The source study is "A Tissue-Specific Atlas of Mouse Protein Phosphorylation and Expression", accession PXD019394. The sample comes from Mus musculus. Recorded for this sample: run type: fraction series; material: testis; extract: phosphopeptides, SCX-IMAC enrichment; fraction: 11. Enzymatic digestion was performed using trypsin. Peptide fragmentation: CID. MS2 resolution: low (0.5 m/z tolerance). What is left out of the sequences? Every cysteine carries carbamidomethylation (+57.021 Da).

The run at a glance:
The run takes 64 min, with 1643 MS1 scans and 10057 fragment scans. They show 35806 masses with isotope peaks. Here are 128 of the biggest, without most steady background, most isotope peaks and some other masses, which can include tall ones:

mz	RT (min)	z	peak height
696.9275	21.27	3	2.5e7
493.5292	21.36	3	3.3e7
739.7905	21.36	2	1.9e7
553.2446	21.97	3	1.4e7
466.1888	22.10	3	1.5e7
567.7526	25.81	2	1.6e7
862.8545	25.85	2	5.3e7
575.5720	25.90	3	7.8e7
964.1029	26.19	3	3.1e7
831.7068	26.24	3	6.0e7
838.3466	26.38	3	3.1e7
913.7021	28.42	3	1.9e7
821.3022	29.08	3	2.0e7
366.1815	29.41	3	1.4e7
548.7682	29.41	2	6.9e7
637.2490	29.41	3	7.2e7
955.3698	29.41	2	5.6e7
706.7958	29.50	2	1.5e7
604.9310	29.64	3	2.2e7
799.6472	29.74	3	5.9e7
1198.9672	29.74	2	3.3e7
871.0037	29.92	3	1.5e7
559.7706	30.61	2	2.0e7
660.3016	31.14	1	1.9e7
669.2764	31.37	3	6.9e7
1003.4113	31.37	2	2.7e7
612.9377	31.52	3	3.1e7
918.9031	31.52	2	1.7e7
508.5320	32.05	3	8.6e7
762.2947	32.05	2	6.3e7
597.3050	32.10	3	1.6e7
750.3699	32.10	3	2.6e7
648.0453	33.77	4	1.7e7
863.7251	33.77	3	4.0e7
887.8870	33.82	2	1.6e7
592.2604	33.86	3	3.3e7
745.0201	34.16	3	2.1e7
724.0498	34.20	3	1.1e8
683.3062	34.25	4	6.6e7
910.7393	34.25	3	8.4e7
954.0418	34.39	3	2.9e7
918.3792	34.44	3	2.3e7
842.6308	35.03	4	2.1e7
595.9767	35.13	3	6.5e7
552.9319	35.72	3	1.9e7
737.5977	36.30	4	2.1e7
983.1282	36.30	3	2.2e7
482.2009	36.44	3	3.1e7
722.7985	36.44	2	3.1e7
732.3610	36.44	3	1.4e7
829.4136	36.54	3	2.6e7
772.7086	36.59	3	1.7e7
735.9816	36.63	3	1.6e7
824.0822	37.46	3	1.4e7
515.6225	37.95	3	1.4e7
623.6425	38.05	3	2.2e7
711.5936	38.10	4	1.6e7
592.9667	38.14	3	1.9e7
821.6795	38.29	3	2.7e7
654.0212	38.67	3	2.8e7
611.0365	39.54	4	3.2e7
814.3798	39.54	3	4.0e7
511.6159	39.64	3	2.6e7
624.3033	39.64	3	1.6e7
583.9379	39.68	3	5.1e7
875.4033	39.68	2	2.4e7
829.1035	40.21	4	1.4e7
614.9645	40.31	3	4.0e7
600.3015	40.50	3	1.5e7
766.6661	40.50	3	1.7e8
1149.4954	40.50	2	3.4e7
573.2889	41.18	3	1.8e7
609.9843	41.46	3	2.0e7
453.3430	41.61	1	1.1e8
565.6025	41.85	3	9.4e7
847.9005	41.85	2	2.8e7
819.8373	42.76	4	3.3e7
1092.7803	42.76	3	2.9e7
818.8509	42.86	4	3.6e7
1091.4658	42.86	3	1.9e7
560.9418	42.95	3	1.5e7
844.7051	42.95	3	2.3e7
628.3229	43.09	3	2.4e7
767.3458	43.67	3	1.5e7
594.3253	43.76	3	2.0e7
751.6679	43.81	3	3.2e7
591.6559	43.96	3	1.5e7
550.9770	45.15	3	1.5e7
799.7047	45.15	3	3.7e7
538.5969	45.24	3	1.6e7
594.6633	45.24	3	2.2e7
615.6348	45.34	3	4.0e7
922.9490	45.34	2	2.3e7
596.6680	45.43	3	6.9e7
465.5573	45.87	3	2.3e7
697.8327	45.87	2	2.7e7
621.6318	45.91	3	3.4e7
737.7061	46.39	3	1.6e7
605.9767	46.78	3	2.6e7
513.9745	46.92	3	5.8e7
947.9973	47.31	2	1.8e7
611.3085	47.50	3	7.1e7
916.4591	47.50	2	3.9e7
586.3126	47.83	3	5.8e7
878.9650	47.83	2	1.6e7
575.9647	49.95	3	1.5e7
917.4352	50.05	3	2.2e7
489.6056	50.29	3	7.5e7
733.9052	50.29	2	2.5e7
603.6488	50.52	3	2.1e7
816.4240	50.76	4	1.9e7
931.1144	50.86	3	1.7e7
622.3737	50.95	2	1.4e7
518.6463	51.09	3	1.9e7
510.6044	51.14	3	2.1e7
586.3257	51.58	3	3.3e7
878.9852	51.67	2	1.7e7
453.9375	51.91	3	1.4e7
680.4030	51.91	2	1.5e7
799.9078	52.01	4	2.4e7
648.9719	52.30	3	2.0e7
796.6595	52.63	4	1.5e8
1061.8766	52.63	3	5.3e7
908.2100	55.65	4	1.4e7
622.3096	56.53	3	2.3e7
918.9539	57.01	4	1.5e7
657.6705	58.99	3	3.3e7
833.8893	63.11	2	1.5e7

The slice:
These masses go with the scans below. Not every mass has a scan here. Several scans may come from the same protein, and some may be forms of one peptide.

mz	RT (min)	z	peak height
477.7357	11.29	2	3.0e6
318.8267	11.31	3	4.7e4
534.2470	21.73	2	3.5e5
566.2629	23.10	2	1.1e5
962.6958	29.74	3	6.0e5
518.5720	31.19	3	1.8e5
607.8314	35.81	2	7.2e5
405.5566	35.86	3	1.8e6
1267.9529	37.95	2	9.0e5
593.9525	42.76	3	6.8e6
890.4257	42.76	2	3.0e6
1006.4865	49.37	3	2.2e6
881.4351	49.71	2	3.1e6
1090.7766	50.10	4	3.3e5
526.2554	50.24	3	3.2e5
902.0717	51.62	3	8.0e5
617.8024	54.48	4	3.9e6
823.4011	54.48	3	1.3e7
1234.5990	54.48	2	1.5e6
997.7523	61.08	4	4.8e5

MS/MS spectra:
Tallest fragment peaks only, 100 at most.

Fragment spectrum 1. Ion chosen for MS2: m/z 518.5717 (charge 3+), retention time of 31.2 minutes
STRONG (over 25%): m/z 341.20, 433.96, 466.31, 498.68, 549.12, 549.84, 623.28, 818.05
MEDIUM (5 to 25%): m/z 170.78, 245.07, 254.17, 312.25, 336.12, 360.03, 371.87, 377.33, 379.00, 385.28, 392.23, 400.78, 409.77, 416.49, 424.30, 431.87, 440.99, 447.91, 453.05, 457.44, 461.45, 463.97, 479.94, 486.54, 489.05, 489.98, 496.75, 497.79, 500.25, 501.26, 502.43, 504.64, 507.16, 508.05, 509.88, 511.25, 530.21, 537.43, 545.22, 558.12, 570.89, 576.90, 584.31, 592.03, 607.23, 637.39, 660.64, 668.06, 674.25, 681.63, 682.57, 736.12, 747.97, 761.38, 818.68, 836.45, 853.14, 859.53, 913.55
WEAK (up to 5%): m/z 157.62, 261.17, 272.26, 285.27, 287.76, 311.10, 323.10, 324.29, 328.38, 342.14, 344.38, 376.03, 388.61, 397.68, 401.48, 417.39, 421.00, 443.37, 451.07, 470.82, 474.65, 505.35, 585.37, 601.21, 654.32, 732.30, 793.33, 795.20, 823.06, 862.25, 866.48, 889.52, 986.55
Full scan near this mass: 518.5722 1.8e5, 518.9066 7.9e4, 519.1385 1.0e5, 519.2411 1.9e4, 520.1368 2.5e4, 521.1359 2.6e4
Best hit: RQEMESGITT(+79.97)PPK, 0.75; or RQEMESGIT(+79.97)TPPK, 0.20
Explained peaks for the first candidate: 285.27 (b2); 312.25 (y5^2+); 341.20 (y3); 400.78 (b7-H2O^2+); 409.77 (b7^2+); 424.30 (y4-H3PO4); 440.99 (y8^2+); 466.31 (b8^2+); 545.22 (b4); 570.89 (y10^2+); 607.23 (b10^2+ or b11-H3PO4^2+); 623.28 (y5); 674.25 (b5); 761.38 (b6); 793.33 (y7)

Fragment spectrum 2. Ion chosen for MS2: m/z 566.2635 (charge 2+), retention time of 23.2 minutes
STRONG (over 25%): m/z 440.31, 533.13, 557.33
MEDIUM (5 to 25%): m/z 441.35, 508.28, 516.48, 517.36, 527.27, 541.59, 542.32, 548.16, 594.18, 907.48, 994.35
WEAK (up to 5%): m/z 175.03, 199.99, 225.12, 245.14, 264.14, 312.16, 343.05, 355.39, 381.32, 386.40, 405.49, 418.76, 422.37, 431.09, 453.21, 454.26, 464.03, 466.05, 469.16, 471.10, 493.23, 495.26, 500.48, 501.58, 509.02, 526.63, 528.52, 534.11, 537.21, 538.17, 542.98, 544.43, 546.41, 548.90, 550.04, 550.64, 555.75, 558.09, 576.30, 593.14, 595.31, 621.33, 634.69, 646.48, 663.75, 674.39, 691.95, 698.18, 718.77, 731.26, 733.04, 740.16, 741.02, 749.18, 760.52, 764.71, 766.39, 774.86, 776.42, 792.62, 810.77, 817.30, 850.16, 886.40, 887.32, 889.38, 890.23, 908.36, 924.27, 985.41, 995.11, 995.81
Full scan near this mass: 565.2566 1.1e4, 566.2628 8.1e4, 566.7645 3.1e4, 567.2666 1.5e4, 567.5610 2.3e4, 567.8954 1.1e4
Best hit: HSGT(+79.97)GATPPVK, 0.75; or HSGTGAT(+79.97)PPVK, 0.20
Explained peaks for the first candidate: 225.12 (b2); 440.31 (y4); 441.35 (y4 13C); 493.23 (b6-H3PO4); 517.36 (precursor-H3PO4^2+); 557.33 (precursor-H2O^2+); 594.18 (b7-H3PO4); 674.39 (b7-H2O); 889.38 (y9-H2O); 907.48 (y9); 908.36 (y9 13C)

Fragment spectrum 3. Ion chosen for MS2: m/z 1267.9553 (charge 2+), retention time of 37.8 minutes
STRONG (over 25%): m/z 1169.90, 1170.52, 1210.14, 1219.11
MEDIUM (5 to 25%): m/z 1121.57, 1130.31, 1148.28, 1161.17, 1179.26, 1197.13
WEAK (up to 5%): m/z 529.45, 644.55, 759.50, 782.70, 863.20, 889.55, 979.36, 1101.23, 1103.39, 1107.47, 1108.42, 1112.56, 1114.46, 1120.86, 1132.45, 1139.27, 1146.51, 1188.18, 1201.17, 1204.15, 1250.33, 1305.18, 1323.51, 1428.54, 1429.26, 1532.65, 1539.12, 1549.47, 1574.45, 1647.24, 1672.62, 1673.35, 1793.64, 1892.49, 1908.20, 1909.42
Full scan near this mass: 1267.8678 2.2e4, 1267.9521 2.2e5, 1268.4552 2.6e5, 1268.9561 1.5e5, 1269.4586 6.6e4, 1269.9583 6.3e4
Best hit: RRTS(+79.97)S(+79.97)DDES(+79.97)EEDEDDLLQR, 0.40; or RRT(+79.97)S(+79.97)SDDES(+79.97)EEDEDDLLQR, 0.20; or RRT(+79.97)SS(+79.97)DDES(+79.97)EEDEDDLLQR, 0.15
Explained peaks for the first candidate: 644.55 (y5); 1132.45 (y9); 1219.11 (precursor-H3PO4^2+); 1549.47 (b12-H3PO4); 1647.24 (b12); 1793.64 (b14-H3PO4)

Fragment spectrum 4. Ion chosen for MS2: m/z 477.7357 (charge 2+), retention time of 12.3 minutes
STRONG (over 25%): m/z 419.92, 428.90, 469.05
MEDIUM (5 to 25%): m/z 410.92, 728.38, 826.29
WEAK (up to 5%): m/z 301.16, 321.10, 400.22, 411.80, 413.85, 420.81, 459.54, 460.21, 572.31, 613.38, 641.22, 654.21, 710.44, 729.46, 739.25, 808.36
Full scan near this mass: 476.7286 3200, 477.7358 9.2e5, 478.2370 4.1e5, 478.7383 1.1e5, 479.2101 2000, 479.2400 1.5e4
Best hit: no reliable match

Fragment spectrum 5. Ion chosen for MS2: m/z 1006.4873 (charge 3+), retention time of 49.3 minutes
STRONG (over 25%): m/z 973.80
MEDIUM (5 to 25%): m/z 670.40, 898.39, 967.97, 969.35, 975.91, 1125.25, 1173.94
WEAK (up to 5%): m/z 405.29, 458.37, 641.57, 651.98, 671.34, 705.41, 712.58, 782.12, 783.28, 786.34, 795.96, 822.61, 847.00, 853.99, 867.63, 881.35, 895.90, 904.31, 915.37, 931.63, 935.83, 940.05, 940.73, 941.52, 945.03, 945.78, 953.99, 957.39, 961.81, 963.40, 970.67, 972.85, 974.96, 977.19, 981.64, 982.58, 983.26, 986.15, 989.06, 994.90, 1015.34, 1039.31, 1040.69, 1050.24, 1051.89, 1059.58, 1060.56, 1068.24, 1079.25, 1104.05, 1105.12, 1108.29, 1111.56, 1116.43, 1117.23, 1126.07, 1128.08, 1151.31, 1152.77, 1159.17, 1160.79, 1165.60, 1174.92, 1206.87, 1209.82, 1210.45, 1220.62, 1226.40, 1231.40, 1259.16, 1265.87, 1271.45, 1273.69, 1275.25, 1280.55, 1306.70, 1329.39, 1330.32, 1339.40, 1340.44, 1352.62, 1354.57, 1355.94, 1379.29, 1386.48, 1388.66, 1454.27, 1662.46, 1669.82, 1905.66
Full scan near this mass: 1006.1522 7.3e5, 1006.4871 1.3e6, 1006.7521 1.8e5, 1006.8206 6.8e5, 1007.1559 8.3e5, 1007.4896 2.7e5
Best hit: IKEEVLSES(+79.97)ETEAHQDAAALDPDVVIK as its M+1 isotope, 0.55; or IKEEVLSESET(+79.97)EAHQDAAALDPDVVIK as its M+1 isotope, 0.25; or IKEEVLS(+79.97)ESETEAHQDAAALDPDVVIK as its M+1 isotope, 0.15
Explained peaks for the first candidate: 458.37 (y4); 670.40 (y6); 671.34 (y6 13C); 847.00 (b15-H3PO4^2+); 895.90 (b15^2+); 898.39 (y8); 904.31 (b16-H3PO4^2+); 940.05 (b17-H3PO4^2+); 969.35 (y9); 973.80 (precursor-H3PO4^3+); 975.91 (b18-H3PO4^2+); 1104.05 (y21-H3PO4^2+); 1111.56 (y11); 1116.43 (b20^2+); 1125.25 (b21-H3PO4^2+); 1160.79 (y22-H3PO4^2+); 1173.94 (b21^2+); 1231.40 (b23-H3PO4^2+); 1330.32 (b25-H3PO4^2+); 1339.40 (y25-H3PO4^2+); 1386.48 (b26-H3PO4^2+)

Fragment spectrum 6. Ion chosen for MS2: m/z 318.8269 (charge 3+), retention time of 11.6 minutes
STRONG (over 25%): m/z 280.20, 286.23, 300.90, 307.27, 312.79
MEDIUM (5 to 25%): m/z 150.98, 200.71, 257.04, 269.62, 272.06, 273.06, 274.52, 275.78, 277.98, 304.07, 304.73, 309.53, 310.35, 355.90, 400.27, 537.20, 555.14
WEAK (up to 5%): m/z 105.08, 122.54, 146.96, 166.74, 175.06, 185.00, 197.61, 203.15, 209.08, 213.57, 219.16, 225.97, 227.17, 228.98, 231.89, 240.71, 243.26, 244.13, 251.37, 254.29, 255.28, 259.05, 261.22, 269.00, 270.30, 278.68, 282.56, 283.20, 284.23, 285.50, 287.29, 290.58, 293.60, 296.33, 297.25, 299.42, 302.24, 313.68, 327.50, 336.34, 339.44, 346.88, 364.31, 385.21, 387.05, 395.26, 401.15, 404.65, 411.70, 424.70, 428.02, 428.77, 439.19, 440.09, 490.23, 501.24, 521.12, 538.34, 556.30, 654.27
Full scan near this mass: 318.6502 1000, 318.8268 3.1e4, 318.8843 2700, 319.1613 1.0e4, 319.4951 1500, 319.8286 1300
Best hit: KS(+79.97)SATVGPK, 0.70; or KSS(+79.97)ATVGPK, 0.30
Explained peaks for the first candidate: 200.71 (y4^2+); 244.13 (y2); 286.23 (precursor-H3PO4^3+); 300.90 (y3); 307.27 (b7-H3PO4^2+); 312.79 (precursor-H2O^3+); 400.27 (y4); 401.15 (y4 13C); 537.20 (b5-H2O); 538.34 (b5-H2O 13C); 555.14 (b5)

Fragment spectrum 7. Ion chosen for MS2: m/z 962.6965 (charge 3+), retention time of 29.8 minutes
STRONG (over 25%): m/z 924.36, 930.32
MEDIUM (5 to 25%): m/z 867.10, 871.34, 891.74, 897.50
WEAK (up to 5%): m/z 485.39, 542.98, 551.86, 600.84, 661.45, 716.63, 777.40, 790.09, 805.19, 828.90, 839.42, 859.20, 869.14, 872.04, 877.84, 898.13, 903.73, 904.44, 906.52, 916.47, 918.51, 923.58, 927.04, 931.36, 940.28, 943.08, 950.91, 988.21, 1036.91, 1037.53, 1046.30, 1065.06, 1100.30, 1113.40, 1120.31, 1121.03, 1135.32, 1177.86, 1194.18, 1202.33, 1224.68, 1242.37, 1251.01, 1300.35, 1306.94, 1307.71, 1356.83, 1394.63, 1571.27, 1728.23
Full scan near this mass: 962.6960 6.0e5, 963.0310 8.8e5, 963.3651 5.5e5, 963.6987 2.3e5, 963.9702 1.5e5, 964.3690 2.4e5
Best hit: ASEDES(+79.97)DLEDEEEKS(+79.97)QEDTEQKR, 0.80; or ASEDES(+79.97)DLEDEEEKSQEDT(+79.97)EQKR, 0.10; or AS(+79.97)EDESDLEDEEEKS(+79.97)QEDTEQKR, 0.05
Explained peaks for the first candidate: 551.86 (y9-H3PO4^2+); 600.84 (y9^2+); 661.45 (y5); 872.04 (b22-H3PO4^3+); 918.51 (b15-H2O^2+); 930.32 (precursor-H3PO4^3+); 988.21 (y16-H3PO4^2+); 1113.40 (b18^2+); 1242.37 (y19^2+); 1356.83 (b22^2+)

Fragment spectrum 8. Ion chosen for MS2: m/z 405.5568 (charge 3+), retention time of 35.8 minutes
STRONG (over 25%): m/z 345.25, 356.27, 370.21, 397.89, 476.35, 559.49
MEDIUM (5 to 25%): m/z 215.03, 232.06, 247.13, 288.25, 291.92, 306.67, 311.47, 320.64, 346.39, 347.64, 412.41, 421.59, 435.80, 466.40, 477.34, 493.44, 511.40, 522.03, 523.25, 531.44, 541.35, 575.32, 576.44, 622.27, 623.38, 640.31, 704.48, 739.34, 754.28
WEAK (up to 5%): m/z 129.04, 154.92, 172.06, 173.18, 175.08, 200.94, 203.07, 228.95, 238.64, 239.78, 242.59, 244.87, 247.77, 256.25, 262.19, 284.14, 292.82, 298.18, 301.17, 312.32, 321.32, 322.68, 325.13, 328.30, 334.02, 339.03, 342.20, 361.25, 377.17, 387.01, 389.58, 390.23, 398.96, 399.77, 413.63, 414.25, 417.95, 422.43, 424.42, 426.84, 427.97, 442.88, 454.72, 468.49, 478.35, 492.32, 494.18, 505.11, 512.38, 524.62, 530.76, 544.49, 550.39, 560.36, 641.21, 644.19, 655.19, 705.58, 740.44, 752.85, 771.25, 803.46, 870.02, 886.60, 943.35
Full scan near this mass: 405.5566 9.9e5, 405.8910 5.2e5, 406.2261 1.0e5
Best hit: PGEKVEVMLGR, 0.99
Explained peaks: 175.08 (y1); 232.06 (y2); 284.14 (b3); 288.25 (y5^2+); 311.47 (y8^3+); 345.25 (y3); 370.21 (b7^2+); 412.41 (b4); 435.80 (b8^2+); 466.40 (y8^2+); 476.35 (y4); 477.34 (y4 13C); 511.40 (b5); 512.38 (b5 13C); 559.49 (y10^2+); 575.32 (y5); 576.44 (y5 13C); 622.27 (b6-H2O); 640.31 (b6); 641.21 (b6 13C); 704.48 (y6); 705.58 (y6 13C); 739.34 (b7); 740.44 (b7 13C); 803.46 (y7)

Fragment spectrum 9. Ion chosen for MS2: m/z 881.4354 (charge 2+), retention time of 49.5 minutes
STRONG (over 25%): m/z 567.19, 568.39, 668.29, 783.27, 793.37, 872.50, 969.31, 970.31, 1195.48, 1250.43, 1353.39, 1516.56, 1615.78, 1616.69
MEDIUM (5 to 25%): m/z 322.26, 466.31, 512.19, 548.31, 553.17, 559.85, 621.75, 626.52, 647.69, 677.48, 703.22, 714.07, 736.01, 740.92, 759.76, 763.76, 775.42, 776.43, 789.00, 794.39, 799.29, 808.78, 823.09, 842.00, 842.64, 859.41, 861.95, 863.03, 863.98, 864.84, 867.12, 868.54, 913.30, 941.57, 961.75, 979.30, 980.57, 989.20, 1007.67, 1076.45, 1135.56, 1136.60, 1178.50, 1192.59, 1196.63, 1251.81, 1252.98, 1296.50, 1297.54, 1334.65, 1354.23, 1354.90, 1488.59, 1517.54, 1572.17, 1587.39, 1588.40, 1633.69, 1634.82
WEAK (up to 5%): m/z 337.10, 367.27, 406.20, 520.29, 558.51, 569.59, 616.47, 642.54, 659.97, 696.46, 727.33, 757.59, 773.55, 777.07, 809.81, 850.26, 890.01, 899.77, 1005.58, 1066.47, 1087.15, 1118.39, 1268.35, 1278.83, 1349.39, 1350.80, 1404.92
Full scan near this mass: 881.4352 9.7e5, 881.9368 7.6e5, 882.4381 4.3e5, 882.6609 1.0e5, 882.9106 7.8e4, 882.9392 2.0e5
Best hit: (-17.03)-QVAMVDRWPETGYVK, 0.99
Explained peaks: 512.19 (b5); 567.19 (y5); 568.39 (y9^2+); 740.92 (y12^2+); 776.43 (y13^2+); 783.27 (b7); 793.37 (y7); 794.39 (y7 13C); 872.50 (precursor-H2O^2+); 969.31 (b8); 970.31 (b8 13C); 979.30 (y8); 1066.47 (b9); 1118.39 (y9-NH3); 1135.56 (y9); 1136.60 (y9 13C); 1178.50 (b10-NH3); 1195.48 (b10); 1196.63 (b10 13C); 1250.43 (y10); 1296.50 (b11); 1297.54 (b11 13C); 1353.39 (b12); 1354.23 (b12 13C); 1488.59 (a13); 1516.56 (b13); 1517.54 (b13 13C); 1615.78 (b14); 1616.69 (b14 13C); 1633.69 (y14-NH3); 1634.82 (y14-NH3 13C)

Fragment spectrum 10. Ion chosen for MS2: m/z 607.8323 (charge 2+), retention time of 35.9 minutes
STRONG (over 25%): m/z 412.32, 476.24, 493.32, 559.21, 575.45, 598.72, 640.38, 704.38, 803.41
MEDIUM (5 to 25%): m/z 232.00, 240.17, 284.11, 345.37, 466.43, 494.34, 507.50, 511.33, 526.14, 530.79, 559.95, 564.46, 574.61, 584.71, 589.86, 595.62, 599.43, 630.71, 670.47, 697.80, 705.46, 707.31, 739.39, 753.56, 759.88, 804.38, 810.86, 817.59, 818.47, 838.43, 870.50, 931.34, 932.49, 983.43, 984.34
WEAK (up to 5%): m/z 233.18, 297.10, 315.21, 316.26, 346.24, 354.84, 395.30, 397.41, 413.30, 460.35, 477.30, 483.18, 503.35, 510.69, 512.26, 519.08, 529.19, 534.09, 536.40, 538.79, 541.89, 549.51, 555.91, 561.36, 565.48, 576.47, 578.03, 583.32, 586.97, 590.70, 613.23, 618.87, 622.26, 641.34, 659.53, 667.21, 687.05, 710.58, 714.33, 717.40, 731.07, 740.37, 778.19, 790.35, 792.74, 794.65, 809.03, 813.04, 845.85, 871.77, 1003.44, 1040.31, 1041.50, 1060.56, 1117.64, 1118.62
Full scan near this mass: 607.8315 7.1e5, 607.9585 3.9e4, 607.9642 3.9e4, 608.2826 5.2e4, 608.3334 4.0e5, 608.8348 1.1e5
Same neutral mass as scan 8, in a different charge state and at about the same time. Recurring here: that scan's b7, y3, y4, y5, y6, y7, y8^2+ and y10^2+.
Best hit: PGEKVEVMLGR, 0.99
Explained peaks: 284.11 (b3); 345.37 (y3); 395.30 (b4-NH3); 412.32 (b4); 413.30 (b4 13C); 466.43 (y8^2+); 476.24 (y4); 477.30 (y4 13C); 493.32 (b5-H2O); 511.33 (b5); 512.26 (b5 13C); 559.21 (y10^2+); 575.45 (y5); 576.47 (y5 13C); 598.72 (precursor-H2O^2+); 640.38 (b6); 641.34 (b6 13C); 704.38 (y6); 705.46 (y6 13C); 739.39 (b7); 740.37 (b7 13C); 803.41 (y7); 804.38 (y7 13C); 870.50 (b8); 983.43 (b9); 984.34 (b9 13C); 1060.56 (y9); 1117.64 (y10); 1118.62 (y10 13C)

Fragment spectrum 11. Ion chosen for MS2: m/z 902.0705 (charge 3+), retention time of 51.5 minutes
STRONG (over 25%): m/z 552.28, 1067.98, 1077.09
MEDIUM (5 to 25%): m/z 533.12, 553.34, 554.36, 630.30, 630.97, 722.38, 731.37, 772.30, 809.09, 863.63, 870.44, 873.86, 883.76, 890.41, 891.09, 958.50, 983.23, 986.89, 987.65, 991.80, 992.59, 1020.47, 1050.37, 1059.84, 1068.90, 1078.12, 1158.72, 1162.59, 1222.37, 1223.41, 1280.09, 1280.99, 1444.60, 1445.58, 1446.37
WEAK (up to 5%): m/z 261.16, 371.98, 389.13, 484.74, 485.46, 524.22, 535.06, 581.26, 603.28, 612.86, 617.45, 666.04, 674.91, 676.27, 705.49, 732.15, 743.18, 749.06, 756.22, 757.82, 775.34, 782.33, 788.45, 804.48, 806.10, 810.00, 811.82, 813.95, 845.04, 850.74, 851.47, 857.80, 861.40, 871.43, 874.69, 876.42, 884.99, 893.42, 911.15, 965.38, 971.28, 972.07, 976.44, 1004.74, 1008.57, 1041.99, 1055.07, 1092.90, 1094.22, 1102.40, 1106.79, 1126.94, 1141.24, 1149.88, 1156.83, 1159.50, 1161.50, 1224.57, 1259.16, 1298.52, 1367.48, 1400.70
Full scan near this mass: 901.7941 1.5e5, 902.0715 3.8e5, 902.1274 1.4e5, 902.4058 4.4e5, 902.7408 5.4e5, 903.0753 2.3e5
Best hit: EAQRDYLDFLDDEEDQGIYQNK, 0.99
Explained peaks: 261.16 (y2); 389.13 (y3); 552.28 (y4); 553.34 (y4 13C); 722.38 (y6); 870.44 (b14^2+); 876.42 (b7); 965.38 (y8); 991.80 (b16^2+); 1020.47 (b17^2+); 1067.98 (b18-H2O^2+); 1077.09 (b18^2+); 1158.72 (b19^2+); 1222.37 (b20^2+); 1223.41 (y10); 1224.57 (y10 13C)

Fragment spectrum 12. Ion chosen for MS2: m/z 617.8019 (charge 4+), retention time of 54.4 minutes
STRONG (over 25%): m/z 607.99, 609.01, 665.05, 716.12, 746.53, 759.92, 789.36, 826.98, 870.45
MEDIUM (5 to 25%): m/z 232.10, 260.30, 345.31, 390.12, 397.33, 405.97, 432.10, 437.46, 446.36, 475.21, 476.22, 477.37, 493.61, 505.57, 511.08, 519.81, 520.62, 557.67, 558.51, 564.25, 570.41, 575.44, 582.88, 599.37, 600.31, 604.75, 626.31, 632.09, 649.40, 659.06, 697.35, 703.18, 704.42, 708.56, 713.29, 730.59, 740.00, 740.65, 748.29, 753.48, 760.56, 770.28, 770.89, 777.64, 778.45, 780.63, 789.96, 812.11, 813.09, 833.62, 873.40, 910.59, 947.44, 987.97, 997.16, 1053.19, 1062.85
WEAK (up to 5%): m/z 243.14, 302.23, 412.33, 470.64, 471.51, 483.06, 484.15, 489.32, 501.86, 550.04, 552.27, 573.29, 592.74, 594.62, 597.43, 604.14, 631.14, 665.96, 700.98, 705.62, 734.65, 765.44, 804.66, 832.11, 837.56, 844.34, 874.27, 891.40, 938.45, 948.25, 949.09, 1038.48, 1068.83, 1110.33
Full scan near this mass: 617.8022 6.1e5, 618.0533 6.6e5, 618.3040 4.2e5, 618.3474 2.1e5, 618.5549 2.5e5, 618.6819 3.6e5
Relative to scan 10, this peptide measures about 1253.53 Da heavier. Shared peaks include scan 10's y3, y4, y5 and y6.
Best hit: ERS(+79.97)PVELFTDPGEKVEVMLGR, 0.99
Explained peaks: 232.10 (y2); 345.31 (y3); 397.33 (b7-H3PO4^2+); 405.97 (y11^3+); 476.22 (y4); 477.37 (y4 13C); 570.41 (b9^2+); 575.44 (y5); 607.99 (y11^2+); 649.40 (b5); 704.42 (y6); 716.12 (y13^2+); 746.53 (b19^3+); 778.45 (b6); 780.63 (y20^3+ or y14-H2O^2+); 789.36 (y14^2+); 833.62 (b14^2+); 873.40 (b7-H2O); 874.27 (b7-H2O 13C); 891.40 (b7); 910.59 (y16^2+); 947.44 (b16^2+); 987.97 (b17-H2O^2+); 997.16 (b17^2+); 1038.48 (b8)

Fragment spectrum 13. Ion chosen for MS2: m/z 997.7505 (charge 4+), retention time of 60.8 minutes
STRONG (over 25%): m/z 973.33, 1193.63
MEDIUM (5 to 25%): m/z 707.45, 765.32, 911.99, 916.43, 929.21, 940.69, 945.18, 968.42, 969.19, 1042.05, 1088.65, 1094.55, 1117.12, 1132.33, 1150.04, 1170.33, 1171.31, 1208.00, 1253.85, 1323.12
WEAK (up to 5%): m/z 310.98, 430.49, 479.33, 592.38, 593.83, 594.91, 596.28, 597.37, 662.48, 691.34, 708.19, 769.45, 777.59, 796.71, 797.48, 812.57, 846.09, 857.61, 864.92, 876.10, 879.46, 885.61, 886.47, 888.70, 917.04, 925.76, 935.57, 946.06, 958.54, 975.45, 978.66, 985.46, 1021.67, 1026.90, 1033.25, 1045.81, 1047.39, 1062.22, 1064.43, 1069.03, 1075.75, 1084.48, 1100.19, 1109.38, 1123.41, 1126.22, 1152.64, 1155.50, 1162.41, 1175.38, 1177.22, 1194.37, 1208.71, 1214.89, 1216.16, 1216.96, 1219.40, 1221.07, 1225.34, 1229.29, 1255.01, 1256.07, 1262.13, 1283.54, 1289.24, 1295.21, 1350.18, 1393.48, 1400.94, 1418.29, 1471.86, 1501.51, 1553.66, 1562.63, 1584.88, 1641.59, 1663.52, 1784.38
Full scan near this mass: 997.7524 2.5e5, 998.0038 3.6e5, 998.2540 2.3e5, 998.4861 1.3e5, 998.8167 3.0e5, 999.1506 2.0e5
Best hit: DIHLDLPSTNFVCKDVEDSLPIKESAQAVAVALS(+79.97)PK as its M+1 isotope, 0.65; or DIHLDLPSTNFVCKDVEDSLPIKESAQ(+0.98)AVAVALS(+79.97)PK, 0.30
Explained peaks for the first candidate: 707.45 (b6); 765.32 (y7); 945.18 (y18^2+); 973.33 (precursor-H3PO4^4+); 1042.05 (b28^3+); 1094.55 (y30^3+); 1132.33 (y31^3+); 1208.00 (y33^3+)

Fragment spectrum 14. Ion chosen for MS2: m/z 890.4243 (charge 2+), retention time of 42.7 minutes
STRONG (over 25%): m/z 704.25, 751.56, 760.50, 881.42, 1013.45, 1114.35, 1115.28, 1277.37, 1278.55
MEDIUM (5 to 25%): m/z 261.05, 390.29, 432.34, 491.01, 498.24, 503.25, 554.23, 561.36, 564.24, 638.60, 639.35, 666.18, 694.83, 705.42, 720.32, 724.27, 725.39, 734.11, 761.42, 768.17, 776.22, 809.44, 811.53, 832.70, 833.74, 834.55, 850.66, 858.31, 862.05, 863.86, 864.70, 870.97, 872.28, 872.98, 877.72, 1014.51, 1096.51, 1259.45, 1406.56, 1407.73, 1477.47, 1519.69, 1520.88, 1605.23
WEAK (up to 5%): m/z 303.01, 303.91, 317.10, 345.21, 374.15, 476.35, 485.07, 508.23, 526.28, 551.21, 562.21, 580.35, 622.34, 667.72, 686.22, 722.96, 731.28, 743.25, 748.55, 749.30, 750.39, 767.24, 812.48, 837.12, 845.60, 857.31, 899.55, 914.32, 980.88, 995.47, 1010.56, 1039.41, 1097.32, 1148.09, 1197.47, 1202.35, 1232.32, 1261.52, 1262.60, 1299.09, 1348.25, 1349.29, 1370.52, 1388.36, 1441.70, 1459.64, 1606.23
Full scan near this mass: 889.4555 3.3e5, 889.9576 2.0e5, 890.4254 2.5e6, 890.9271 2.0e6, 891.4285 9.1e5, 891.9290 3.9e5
Best hit: LFLEYTDSSYEEKR, 0.99
Explained peaks: 261.05 (b2); 374.15 (b3); 432.34 (y3); 503.25 (b4); 561.36 (y4); 562.21 (y4 13C); 639.35 (y10^2+); 666.18 (b5); 694.83 (y11-H2O^2+); 704.25 (y11^2+); 724.27 (y5); 725.39 (y5 13C); 749.30 (b6-H2O); 751.56 (y12-H2O^2+); 760.50 (y12^2+); 767.24 (b6); 811.53 (y6); 812.48 (y6 13C); 881.42 (precursor-H2O^2+); 995.47 (y8-H2O); 1013.45 (y8); 1014.51 (y8 13C); 1096.51 (y9-H2O); 1097.32 (y9-H2O 13C); 1114.35 (y9); 1115.28 (y9 13C); 1259.45 (y10-H2O); 1277.37 (y10); 1278.55 (y10 13C); 1406.56 (y11); 1407.73 (y11 13C); 1459.64 (b12-H2O); 1477.47 (b12); 1519.69 (y12); 1520.88 (y12 13C)

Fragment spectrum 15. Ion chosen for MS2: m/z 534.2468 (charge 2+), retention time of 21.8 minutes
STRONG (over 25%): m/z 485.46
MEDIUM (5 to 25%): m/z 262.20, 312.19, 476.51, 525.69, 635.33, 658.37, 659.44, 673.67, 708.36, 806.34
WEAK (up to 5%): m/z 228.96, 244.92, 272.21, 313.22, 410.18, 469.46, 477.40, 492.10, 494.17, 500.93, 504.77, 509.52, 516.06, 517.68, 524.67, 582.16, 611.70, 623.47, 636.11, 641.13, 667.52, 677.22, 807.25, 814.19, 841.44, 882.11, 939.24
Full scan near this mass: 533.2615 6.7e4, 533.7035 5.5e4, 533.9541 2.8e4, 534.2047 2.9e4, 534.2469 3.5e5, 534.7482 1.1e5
Best hit: KGGS(+79.97)PGLESR, 0.99
Explained peaks: 262.20 (y2); 312.19 (b4-H3PO4); 410.18 (b4); 485.46 (precursor-H3PO4^2+); 658.37 (y6); 659.44 (y6 13C); 708.36 (b8-H3PO4); 806.34 (b8); 807.25 (b8 13C); 841.44 (y9-H3PO4)

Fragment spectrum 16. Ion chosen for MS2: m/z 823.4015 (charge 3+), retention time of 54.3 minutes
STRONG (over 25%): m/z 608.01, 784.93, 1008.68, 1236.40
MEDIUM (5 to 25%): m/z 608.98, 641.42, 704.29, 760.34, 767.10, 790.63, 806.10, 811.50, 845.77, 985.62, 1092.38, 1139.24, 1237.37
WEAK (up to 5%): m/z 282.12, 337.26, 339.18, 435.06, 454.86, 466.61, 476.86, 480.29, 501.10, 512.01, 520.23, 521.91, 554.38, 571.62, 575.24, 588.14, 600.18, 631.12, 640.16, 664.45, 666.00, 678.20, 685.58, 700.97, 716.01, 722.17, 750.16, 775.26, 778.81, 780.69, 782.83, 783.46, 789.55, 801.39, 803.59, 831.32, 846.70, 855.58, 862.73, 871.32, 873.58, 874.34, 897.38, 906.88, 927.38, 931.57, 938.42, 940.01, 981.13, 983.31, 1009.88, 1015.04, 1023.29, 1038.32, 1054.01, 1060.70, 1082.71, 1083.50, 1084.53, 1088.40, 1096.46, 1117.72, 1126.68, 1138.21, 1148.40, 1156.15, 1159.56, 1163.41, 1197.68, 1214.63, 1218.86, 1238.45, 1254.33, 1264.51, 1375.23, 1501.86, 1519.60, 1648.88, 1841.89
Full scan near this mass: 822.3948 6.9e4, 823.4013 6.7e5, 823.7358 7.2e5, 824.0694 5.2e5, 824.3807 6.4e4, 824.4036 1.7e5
Same neutral mass as scan 12, in a different charge state and at about the same time. The peaks in common include that scan's b8, y5, y6, y11^2+, y13^2+ and y14^2+.
Best hit: ERS(+79.97)PVELFTDPGEKVEVMLGR, 0.99
Explained peaks: 435.06 (b3-H2O); 575.24 (y5); 608.01 (y11^2+); 631.12 (b5-H2O); 704.29 (y6); 716.01 (y13^2+); 789.55 (y14^2+); 790.63 (precursor-H3PO4^3+); 845.77 (y15^2+); 931.57 (y8); 938.42 (b16-H2O^2+); 1008.68 (y18^2+); 1038.32 (b8); 1214.63 (y11); 1236.40 (b10-H2O); 1237.37 (b10-H2O 13C); 1519.60 (b13-H2O)

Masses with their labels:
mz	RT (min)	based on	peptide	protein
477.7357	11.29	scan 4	no label	-
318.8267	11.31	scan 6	KS(+79.97)SATVGPK (site uncertain)	H2ax
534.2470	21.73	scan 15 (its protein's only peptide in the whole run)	KGGS(+79.97)PGLESR	Phc3 (rests on one peptide)
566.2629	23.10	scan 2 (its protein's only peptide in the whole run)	HSGT(+79.97)GATPPVK (site uncertain)	Sin3a (rests on one peptide)
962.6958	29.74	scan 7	ASEDES(+79.97)DLEDEEEKS(+79.97)QEDTEQKR (site uncertain)	Mcm3
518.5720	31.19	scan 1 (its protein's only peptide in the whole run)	RQEMESGITT(+79.97)PPK (site uncertain)	Nf1 (rests on one peptide)
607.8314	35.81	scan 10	PGEKVEVMLGR	RIKEN cDNA 1700013H16 gene (Q9DAC5)
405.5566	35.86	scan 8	PGEKVEVMLGR	RIKEN cDNA 1700013H16 gene (Q9DAC5)
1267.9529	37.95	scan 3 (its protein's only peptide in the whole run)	RRTS(+79.97)S(+79.97)DDES(+79.97)EEDEDDLLQR (only a guess)	Utp18, if the peptide is right (rests on one peptide)
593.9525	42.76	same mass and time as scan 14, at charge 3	LFLEYTDSSYEEKR	Gstm7
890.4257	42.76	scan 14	LFLEYTDSSYEEKR	Gstm7
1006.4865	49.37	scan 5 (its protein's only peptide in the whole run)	IKEEVLSES(+79.97)ETEAHQDAAALDPDVVIK as its M+1 isotope (site uncertain)	Anapc4 (rests on one peptide)
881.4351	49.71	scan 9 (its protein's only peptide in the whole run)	(-17.03)-QVAMVDRWPETGYVK	Meig1 (rests on one peptide)
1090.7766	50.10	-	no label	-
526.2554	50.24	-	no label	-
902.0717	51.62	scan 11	EAQRDYLDFLDDEEDQGIYQNK	Mcm3
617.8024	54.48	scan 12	ERS(+79.97)PVELFTDPGEKVEVMLGR	RIKEN cDNA 1700013H16 gene (Q9DAC5)
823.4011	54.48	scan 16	ERS(+79.97)PVELFTDPGEKVEVMLGR	RIKEN cDNA 1700013H16 gene (Q9DAC5)
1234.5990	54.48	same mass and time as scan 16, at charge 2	ERS(+79.97)PVELFTDPGEKVEVMLGR	RIKEN cDNA 1700013H16 gene (Q9DAC5)
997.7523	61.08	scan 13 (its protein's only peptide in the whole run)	DIHLDLPSTNFVCKDVEDSLPIKESAQAVAVALS(+79.97)PK as its M+1 isotope (uncertain)	Son (rests on one peptide)

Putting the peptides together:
- Scans 7 and 11: 2 peptides of DNA replication licensing factor MCM3 (Mcm3, P25206). These scans cover residues 14-35 and 667-689 of its 812 residues.
- Scans 8, 10, 12 and 16: 2 peptides of RIKEN cDNA 1700013H16 gene (1700013H16Rik, Q9DAC5). These scans cover residues 122-142 of its 291 residues.